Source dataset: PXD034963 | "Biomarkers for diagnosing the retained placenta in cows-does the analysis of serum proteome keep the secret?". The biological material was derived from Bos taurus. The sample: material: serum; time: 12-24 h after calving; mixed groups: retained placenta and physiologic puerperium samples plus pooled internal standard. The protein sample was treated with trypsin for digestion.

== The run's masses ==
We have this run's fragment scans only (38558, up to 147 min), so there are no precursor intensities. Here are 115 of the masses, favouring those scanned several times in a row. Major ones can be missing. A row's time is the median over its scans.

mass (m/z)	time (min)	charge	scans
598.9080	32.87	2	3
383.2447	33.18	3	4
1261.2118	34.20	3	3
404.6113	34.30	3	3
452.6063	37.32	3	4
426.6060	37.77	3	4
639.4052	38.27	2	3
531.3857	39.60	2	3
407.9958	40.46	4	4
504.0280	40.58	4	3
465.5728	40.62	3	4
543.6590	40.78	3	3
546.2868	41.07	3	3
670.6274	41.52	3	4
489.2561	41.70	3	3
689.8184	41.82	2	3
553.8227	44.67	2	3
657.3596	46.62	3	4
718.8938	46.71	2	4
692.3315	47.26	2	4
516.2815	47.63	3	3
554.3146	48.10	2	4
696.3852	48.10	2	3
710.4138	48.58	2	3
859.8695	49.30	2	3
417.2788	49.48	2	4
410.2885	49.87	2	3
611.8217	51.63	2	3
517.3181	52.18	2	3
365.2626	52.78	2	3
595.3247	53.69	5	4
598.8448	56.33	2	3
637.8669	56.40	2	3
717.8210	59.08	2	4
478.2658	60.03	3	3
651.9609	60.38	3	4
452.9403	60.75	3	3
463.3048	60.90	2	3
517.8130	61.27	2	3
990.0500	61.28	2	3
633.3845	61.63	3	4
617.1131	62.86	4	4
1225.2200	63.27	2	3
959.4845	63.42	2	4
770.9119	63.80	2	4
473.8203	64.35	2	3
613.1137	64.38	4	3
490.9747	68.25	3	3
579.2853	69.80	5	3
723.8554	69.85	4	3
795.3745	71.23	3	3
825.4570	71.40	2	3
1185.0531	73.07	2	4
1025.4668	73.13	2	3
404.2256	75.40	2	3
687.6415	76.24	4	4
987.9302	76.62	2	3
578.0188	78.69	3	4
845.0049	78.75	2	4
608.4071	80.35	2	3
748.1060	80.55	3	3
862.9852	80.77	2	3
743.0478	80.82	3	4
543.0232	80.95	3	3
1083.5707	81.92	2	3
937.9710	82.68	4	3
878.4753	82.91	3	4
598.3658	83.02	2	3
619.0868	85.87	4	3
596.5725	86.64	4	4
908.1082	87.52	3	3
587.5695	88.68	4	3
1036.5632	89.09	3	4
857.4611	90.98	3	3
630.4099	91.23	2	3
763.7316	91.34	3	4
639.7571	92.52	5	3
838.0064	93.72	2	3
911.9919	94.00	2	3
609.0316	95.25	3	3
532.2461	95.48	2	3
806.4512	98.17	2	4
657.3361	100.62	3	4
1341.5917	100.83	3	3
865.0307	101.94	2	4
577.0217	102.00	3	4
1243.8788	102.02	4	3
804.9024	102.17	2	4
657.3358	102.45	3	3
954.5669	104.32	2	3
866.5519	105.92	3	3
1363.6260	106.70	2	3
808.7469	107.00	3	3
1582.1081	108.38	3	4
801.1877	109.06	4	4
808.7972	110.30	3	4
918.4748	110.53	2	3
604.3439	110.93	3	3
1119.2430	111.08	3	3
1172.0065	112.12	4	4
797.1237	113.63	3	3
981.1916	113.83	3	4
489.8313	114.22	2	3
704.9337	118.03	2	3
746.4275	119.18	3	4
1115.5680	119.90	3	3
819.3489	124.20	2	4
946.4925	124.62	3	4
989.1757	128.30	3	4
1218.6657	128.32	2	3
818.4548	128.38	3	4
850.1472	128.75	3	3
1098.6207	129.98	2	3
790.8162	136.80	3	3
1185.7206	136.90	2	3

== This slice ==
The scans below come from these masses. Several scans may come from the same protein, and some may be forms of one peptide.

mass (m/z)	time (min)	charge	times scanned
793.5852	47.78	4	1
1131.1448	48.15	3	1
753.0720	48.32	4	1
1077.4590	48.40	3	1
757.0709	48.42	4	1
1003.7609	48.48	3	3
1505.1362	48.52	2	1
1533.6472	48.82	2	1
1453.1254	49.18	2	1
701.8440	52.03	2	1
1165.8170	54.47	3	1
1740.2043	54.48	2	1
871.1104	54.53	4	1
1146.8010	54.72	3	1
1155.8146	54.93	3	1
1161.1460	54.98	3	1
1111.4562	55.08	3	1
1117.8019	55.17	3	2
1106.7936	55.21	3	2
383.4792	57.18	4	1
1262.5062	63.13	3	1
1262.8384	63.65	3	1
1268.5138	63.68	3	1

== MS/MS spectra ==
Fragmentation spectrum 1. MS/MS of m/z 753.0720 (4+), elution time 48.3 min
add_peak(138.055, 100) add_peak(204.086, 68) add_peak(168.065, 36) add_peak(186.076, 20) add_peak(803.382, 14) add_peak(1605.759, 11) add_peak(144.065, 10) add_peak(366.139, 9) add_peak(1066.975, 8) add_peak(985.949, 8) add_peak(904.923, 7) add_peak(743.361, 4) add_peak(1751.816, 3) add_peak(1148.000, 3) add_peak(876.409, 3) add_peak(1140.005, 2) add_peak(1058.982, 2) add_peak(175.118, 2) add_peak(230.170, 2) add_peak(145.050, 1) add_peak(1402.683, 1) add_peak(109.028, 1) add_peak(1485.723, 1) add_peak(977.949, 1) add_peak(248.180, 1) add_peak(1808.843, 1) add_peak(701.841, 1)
Call: no reliable match

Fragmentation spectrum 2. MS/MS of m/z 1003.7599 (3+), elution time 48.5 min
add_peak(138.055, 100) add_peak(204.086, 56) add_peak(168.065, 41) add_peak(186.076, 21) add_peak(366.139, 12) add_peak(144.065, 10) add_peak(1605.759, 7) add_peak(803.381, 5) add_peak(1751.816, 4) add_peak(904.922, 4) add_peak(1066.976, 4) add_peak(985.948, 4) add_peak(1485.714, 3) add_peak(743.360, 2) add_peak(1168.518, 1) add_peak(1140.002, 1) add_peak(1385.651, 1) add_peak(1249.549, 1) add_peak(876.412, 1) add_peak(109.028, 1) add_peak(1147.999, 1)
Call: no peptide assigned

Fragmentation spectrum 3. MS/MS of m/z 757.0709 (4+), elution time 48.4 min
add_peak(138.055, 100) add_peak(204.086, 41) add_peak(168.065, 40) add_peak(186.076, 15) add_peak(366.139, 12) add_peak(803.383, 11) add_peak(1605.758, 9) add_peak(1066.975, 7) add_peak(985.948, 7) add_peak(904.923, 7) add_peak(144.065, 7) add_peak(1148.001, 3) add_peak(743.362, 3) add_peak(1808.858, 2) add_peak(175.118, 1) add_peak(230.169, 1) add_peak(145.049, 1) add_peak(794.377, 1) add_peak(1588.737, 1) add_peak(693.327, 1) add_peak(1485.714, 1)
Call: no confident match

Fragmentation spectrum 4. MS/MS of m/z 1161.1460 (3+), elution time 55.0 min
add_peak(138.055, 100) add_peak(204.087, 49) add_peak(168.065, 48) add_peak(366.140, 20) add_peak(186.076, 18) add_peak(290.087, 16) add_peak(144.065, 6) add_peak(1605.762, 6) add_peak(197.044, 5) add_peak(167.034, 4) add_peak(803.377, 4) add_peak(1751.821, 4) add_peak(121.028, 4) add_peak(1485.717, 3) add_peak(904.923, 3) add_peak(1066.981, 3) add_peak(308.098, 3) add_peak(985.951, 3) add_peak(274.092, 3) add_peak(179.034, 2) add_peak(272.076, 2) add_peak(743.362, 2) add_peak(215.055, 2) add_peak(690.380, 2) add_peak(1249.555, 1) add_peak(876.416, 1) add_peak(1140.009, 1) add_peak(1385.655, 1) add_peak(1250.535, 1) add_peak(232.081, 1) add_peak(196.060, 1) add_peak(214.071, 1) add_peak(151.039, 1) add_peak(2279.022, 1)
Call: no peptide assigned

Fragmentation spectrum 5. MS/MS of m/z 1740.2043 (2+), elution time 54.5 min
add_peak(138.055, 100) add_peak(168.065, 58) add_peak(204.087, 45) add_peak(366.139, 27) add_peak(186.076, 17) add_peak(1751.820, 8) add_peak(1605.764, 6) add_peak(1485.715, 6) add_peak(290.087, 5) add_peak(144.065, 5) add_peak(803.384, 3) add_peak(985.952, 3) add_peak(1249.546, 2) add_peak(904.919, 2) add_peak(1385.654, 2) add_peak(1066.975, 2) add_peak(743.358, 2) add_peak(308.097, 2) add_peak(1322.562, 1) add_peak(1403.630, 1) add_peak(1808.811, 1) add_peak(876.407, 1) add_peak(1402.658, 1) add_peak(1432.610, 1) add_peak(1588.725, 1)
Call: not identified

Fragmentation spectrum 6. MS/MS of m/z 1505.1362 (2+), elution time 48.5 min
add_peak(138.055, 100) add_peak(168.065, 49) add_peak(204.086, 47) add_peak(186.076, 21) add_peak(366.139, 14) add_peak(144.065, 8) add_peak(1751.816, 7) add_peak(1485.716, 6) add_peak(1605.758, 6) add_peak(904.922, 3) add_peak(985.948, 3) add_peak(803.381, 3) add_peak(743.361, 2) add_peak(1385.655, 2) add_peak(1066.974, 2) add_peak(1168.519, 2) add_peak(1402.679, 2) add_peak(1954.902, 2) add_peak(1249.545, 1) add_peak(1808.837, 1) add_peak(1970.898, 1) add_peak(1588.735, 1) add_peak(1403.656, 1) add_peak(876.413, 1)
Call: no reliable match

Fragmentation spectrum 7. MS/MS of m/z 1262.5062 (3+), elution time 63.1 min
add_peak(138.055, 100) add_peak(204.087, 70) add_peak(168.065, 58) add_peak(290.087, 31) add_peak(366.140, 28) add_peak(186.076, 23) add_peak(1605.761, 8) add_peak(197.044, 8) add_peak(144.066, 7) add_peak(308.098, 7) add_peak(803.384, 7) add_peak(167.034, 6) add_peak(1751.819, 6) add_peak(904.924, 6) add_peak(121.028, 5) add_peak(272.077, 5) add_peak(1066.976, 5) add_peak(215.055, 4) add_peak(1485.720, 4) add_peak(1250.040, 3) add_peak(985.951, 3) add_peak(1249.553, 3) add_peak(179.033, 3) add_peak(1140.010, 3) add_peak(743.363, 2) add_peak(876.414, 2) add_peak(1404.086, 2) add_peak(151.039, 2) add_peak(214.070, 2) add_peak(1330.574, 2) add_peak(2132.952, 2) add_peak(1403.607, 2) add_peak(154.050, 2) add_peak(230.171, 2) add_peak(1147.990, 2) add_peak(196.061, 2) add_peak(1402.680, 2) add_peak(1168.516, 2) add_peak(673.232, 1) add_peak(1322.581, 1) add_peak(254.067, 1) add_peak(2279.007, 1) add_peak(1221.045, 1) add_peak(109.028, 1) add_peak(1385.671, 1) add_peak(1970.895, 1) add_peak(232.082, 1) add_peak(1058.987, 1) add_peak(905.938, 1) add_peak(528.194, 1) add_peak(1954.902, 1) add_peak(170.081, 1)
Call: none found

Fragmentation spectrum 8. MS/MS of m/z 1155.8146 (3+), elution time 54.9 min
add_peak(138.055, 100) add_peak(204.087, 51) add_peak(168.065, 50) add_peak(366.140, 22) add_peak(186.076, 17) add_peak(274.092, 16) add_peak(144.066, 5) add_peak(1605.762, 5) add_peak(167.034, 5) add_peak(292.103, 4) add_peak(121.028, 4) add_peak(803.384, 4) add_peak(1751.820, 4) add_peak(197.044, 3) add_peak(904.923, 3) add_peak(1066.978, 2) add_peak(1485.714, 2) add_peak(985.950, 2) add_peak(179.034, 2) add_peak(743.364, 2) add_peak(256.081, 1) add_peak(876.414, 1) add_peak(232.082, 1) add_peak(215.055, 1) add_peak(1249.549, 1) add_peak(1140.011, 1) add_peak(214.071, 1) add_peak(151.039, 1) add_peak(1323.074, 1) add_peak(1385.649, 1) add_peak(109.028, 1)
Call: no reliable match

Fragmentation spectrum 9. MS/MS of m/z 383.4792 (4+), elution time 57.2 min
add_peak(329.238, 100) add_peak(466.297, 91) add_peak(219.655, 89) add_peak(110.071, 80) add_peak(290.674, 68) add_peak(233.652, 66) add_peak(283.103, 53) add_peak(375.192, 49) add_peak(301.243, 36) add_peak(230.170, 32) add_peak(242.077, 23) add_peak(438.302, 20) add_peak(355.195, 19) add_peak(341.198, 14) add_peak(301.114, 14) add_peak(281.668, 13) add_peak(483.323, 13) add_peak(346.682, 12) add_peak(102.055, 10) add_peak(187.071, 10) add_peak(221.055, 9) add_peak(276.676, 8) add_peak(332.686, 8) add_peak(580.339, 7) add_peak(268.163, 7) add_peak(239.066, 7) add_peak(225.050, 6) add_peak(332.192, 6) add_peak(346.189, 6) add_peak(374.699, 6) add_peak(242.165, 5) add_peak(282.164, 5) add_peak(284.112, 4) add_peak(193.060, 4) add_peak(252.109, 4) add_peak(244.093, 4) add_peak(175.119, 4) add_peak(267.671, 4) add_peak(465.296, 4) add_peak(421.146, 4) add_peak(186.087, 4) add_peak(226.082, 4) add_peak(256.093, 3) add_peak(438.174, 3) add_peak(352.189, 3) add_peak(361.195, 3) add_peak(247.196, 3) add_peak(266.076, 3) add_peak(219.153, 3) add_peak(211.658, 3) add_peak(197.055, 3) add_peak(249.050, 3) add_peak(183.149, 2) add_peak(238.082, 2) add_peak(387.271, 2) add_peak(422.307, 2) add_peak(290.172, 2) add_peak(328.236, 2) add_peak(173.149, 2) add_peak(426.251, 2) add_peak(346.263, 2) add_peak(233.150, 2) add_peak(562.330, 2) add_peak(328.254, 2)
Call: (+229.16)-VHNEGLPAPIVR, fairly high, 85%
Interpreted peaks:
329.238  b1
466.297  b2
110.071  immonium H
290.674  b3^2+
233.652  b2^2+
283.103  NEG-18 internal
375.192  b5-17^2+
301.243  a1
230.170  tag ion
438.302  a2
355.195  b4^2+
301.114  NEG internal
281.668  b3-18^2+
346.682  b4-17^2+
102.055  immonium E
187.071  EG internal
580.339  b3
268.163  GLP internal
346.189  b4-18^2+
374.699  b5-18^2+
252.109  HN internal
244.093  NE internal
175.119  y1
226.082  NE-18 internal
438.174  HNEG internal
387.271  y3
562.330  b3-18

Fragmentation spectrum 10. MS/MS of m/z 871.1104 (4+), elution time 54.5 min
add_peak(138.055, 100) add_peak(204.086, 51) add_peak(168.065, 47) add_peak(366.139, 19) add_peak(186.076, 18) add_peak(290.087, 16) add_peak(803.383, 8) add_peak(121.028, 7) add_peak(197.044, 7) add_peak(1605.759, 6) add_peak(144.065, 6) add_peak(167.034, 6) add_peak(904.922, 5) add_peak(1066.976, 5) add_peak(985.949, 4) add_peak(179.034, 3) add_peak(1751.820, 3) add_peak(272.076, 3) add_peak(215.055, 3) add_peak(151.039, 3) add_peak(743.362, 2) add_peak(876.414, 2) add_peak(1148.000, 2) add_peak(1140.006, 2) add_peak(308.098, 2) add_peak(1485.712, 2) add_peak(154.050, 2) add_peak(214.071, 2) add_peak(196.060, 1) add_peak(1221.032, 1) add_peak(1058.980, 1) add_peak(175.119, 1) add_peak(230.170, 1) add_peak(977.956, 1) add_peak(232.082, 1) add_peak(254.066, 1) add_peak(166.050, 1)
Call: no reliable match

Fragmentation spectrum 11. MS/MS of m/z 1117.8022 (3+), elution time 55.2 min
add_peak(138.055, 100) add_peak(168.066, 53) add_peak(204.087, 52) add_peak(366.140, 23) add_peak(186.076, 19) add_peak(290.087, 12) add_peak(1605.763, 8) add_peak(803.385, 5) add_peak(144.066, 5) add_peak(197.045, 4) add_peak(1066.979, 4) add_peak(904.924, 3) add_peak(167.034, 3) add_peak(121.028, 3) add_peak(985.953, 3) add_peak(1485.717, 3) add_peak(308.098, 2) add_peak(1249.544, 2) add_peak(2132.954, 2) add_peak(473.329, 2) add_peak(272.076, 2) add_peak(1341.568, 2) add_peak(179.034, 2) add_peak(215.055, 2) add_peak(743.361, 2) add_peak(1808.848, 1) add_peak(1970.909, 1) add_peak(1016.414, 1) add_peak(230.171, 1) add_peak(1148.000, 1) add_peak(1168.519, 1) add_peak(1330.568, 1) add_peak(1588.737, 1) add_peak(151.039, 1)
Call: unknown

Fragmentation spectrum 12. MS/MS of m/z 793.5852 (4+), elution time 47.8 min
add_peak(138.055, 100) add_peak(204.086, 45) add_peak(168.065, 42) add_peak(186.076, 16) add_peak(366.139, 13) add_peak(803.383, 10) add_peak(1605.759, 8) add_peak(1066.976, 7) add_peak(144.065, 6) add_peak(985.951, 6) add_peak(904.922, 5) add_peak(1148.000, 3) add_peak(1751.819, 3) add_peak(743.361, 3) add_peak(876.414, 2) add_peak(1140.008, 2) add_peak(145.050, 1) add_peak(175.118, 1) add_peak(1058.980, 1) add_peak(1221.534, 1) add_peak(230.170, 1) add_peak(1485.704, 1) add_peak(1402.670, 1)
Call: none found

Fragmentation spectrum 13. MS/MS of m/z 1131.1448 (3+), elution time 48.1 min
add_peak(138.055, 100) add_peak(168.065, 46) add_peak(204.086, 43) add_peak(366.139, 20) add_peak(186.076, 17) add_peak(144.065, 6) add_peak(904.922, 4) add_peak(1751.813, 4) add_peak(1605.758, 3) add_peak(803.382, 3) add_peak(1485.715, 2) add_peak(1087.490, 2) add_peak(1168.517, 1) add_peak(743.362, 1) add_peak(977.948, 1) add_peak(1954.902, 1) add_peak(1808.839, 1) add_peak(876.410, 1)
Call: no peptide assigned

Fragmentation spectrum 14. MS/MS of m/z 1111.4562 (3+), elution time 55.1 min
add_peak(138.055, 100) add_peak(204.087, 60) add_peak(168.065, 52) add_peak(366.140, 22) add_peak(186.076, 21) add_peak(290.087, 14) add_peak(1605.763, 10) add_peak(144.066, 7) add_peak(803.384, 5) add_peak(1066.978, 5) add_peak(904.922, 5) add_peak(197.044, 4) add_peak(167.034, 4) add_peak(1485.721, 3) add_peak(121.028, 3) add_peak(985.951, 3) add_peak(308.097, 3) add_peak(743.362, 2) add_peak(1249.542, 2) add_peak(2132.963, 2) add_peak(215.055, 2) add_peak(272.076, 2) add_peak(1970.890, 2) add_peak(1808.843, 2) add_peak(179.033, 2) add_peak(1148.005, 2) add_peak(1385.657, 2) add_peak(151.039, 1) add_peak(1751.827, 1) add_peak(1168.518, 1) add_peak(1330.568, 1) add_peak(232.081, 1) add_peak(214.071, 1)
Call: unassigned

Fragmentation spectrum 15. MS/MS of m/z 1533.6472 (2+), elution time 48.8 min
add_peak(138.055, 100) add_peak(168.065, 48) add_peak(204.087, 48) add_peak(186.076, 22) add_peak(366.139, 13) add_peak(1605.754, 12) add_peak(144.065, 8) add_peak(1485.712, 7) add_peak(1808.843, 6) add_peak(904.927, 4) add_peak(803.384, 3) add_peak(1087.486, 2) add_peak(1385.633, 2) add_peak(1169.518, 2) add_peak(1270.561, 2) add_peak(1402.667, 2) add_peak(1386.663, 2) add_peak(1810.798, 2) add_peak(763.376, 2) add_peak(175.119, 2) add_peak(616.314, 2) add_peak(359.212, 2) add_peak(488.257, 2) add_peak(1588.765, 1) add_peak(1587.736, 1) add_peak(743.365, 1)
Call: (+229.16)-EEQFN(+1663.61)STYR, fairly high, 90%
Interpreted peaks:
138.055  HexNAc fragment oxonium
168.065  HexNAc-2H2O oxonium
204.087  HexNAc oxonium
186.076  HexNAc-H2O oxonium
366.139  HexHexNAc oxonium
1605.754  Y1
144.065  HexNAc fragment oxonium
1808.843  Y2
904.927  Y2^2+
803.384  Y1^2+
1402.667  Y0
763.376  b4
175.119  y1
616.314  b3
359.212  b1
488.257  b2

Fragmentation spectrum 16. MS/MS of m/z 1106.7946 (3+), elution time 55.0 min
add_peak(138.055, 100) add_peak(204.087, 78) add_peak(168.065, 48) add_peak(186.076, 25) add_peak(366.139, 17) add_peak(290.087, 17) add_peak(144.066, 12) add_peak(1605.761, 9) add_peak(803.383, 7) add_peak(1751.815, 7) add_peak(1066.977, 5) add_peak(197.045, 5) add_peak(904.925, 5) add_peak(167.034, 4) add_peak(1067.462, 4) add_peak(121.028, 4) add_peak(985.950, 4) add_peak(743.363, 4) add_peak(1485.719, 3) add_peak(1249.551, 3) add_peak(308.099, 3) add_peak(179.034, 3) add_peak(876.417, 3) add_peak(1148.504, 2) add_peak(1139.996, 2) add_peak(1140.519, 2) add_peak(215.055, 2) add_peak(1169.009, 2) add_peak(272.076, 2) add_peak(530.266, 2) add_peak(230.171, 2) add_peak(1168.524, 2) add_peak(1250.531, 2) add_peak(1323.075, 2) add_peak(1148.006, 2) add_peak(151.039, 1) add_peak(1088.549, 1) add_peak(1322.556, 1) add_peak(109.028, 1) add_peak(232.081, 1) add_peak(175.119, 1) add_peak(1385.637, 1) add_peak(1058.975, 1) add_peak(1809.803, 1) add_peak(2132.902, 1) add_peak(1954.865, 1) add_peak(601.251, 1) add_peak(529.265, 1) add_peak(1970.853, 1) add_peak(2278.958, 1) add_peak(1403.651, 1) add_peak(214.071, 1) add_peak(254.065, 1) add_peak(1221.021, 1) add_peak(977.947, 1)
Call: none found

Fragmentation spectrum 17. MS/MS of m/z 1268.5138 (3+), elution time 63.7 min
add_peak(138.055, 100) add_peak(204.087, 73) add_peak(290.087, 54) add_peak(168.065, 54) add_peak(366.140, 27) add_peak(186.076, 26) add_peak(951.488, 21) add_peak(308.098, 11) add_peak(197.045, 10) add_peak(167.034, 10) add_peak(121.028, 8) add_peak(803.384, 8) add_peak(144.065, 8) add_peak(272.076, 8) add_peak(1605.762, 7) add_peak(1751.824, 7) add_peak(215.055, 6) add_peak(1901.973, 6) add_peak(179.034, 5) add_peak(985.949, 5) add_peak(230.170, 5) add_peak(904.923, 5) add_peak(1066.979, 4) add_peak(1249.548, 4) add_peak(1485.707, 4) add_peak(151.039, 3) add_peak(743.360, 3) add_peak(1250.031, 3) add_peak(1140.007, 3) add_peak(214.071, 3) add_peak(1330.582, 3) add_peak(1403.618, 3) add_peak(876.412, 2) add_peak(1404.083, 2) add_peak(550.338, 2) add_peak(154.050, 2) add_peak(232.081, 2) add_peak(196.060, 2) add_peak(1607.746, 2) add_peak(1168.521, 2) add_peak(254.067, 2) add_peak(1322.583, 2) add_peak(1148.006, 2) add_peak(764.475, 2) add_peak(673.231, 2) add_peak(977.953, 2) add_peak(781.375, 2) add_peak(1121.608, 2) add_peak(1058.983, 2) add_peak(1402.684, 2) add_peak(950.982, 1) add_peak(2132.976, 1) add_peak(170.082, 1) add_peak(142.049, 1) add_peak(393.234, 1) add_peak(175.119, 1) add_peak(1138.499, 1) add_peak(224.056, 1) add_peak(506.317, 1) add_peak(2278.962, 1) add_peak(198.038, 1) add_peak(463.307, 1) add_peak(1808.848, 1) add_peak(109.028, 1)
Call: none found

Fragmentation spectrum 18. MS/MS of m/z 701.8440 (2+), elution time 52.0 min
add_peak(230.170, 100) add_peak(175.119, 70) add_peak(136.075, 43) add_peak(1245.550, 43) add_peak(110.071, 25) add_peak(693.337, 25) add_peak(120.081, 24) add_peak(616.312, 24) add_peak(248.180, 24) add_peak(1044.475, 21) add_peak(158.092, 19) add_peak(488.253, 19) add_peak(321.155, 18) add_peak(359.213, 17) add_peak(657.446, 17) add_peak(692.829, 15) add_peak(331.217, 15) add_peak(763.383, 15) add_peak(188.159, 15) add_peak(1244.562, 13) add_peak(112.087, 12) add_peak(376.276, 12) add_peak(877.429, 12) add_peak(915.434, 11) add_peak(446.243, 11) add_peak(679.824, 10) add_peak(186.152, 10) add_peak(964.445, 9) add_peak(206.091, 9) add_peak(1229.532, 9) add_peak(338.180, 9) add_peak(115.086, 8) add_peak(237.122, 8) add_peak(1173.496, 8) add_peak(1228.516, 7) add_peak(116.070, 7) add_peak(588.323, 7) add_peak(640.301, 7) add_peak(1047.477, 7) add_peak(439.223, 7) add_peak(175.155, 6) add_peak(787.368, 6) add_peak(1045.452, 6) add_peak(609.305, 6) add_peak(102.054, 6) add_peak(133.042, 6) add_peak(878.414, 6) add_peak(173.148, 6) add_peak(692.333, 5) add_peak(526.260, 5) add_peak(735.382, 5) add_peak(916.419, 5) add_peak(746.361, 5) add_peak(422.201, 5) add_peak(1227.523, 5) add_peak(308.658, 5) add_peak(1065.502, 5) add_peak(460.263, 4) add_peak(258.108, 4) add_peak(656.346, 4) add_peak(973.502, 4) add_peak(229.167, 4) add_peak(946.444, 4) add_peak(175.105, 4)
Call: (+229.16)-EEQFNSTYR, high, 99%
Interpreted peaks:
230.170  tag ion
175.119  y1
136.075  immonium Y
693.337  prec-17^2+
120.081  immonium F
616.312  b3
1044.475  y8
158.092  y1-17
488.253  b2
321.155  y2-17
359.213  b1
692.829  prec-18^2+
331.217  a1
763.383  b4
112.087  immonium R-17
877.429  b5
915.434  y7
964.445  b6
338.180  y2
588.323  a3
640.301  y5
1047.477  b7-18
439.223  y3
787.368  y6
102.054  immonium E
526.260  y4
735.382  a4
746.361  b4-17
422.201  y3-17
1065.502  b7
460.263  a2
258.108  EQ internal
946.444  b6-18

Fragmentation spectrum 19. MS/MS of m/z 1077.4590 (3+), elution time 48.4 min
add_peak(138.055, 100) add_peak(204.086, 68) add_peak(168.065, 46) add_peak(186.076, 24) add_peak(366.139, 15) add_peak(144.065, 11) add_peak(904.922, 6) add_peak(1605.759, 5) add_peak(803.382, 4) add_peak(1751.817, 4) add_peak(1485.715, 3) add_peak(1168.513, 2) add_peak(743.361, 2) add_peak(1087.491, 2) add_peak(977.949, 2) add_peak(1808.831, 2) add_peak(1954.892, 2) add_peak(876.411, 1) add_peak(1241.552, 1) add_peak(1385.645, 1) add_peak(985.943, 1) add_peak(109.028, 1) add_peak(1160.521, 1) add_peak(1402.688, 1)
Call: no reliable match

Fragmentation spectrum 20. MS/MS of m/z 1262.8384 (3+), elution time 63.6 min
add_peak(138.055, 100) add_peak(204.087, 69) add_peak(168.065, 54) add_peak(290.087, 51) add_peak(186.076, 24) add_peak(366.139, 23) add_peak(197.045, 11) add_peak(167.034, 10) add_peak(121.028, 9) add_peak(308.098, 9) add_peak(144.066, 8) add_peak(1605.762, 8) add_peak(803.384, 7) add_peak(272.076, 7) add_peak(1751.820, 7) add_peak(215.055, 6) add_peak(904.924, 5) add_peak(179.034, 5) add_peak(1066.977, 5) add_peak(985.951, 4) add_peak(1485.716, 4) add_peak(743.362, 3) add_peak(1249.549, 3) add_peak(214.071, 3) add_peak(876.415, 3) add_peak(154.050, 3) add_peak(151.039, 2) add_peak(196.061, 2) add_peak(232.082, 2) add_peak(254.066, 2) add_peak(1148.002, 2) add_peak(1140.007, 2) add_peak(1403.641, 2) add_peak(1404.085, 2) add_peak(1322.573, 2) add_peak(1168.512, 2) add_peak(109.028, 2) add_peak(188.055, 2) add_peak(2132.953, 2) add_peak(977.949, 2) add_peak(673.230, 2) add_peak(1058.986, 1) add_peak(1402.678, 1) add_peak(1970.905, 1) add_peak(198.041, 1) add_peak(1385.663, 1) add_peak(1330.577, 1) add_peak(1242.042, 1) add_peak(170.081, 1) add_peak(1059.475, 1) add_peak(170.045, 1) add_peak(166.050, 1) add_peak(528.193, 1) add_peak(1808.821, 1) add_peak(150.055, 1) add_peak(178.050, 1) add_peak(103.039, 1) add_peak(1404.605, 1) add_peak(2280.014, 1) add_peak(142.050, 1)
Call: unassigned

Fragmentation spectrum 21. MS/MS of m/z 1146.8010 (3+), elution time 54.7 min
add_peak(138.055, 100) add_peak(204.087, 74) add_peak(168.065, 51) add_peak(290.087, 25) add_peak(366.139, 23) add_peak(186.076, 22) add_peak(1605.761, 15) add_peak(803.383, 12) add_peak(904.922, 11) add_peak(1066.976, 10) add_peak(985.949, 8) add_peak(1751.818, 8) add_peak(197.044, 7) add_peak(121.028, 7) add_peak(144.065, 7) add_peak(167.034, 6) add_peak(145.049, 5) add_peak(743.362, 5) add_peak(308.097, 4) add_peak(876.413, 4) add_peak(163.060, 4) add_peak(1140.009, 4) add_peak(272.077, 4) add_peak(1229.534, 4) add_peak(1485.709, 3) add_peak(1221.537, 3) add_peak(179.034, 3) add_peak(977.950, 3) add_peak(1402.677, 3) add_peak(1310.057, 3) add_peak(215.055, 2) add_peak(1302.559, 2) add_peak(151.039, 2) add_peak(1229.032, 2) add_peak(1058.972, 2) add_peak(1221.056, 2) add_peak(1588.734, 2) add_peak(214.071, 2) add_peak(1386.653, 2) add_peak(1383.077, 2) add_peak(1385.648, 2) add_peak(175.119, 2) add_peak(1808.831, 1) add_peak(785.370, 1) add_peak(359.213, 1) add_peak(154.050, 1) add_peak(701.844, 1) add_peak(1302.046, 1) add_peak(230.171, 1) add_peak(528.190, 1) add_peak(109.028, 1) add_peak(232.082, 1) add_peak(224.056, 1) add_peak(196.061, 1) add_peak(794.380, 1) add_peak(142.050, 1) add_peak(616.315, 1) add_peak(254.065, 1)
Call: (+229.16)-EEQFN(+2034.70)STYR selected as M+1, fairly high, 90%
Interpreted peaks:
138.055  HexNAc fragment oxonium
204.087  HexNAc oxonium
168.065  HexNAc-2H2O oxonium
290.087  NeuGc-H2O oxonium
366.139  HexHexNAc oxonium
186.076  HexNAc-H2O oxonium
1605.761  Y1
803.383  Y1^2+
904.922  Y2^2+
1066.976  Y4^2+
985.949  Y3^2+
1751.818  Y1+Fuc
144.065  HexNAc fragment oxonium
308.097  NeuGc oxonium
876.413  Y1+Fuc^2+
977.950  Y2+Fuc^2+
1402.677  Y0
175.119  y1
1808.831  Y2
359.213  b1
701.844  Y0^2+
230.171  tag ion
528.190  Hex2HexNAc oxonium
616.315  b3

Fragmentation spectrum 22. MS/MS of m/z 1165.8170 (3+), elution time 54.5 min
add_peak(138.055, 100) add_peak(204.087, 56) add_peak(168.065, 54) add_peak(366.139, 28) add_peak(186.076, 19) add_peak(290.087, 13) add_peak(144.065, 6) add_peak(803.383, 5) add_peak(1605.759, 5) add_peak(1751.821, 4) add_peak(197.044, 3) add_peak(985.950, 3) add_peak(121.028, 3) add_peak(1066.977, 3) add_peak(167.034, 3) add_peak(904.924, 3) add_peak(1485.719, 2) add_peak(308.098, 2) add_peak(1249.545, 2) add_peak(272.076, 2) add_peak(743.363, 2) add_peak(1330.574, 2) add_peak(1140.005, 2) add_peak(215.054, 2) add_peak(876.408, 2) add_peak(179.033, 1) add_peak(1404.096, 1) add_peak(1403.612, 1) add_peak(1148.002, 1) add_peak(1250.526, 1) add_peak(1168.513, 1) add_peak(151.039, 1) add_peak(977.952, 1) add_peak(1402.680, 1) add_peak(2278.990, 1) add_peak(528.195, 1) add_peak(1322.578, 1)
Call: unassigned

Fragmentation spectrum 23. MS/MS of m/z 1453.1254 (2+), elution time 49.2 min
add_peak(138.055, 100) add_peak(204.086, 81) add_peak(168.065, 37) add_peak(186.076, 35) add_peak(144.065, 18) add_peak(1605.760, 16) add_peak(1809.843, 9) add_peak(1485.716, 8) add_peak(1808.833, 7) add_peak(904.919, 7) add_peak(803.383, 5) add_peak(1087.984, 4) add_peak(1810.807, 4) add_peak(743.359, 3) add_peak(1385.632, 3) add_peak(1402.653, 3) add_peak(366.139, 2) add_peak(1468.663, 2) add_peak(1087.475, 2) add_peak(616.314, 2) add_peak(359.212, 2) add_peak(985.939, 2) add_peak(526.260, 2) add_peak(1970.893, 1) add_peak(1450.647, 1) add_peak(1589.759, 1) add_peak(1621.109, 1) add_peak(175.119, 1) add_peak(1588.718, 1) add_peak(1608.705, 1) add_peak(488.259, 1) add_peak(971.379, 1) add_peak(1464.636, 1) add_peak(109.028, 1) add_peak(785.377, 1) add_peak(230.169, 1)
Call: (+229.16)-EEQFN(+1501.56)STYR selected as M+1, fairly high, 90%
Interpreted peaks:
138.055  HexNAc fragment oxonium
204.086  HexNAc oxonium
168.065  HexNAc-2H2O oxonium
186.076  HexNAc-H2O oxonium
144.065  HexNAc fragment oxonium
1605.760  Y1
1809.843  Y2 iso1
1808.833  Y2
904.919  Y2^2+
803.383  Y1^2+
366.139  HexHexNAc oxonium
616.314  b3
359.212  b1
985.939  Y3^2+
526.260  y4
1970.893  Y3
175.119  y1
488.259  b2
230.169  tag ion

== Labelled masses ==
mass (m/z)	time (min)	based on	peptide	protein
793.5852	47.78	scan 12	not assigned	-
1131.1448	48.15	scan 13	not assigned	-
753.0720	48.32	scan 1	not assigned	-
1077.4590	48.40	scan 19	not assigned	-
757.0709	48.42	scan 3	not assigned	-
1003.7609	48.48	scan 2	not assigned	-
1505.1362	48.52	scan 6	not assigned	-
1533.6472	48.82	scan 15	(+229.16)-EEQFN(+1663.61)STYR	Ig-like domain-containing protein (A0A3Q1M3L6)
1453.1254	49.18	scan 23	(+229.16)-EEQFN(+1501.56)STYR selected as M+1	Ig-like domain-containing protein (A0A3Q1M3L6)
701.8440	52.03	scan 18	(+229.16)-EEQFNSTYR	Ig-like domain-containing protein (A0A3Q1M3L6)
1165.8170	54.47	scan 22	not assigned	-
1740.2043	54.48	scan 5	not assigned	-
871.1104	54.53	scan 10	not assigned	-
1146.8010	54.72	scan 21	(+229.16)-EEQFN(+2034.70)STYR selected as M+1	Ig-like domain-containing protein (A0A3Q1M3L6)
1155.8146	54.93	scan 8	not assigned	-
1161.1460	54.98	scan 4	not assigned	-
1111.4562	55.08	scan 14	not assigned	-
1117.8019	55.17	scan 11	not assigned	-
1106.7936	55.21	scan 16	not assigned	-
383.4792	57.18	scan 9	(+229.16)-VHNEGLPAPIVR	Ig-like domain-containing protein (A0A3Q1M3L6)
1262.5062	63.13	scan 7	not assigned	-
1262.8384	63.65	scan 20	not assigned	-
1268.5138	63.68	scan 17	not assigned	-

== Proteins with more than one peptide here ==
- Scans 9, 15, 18, 21 and 23: 2 peptides of Ig-like domain-containing protein (A0A3Q1M3L6). These scans cover residues 199-207 and 229-240 of its 425 residues.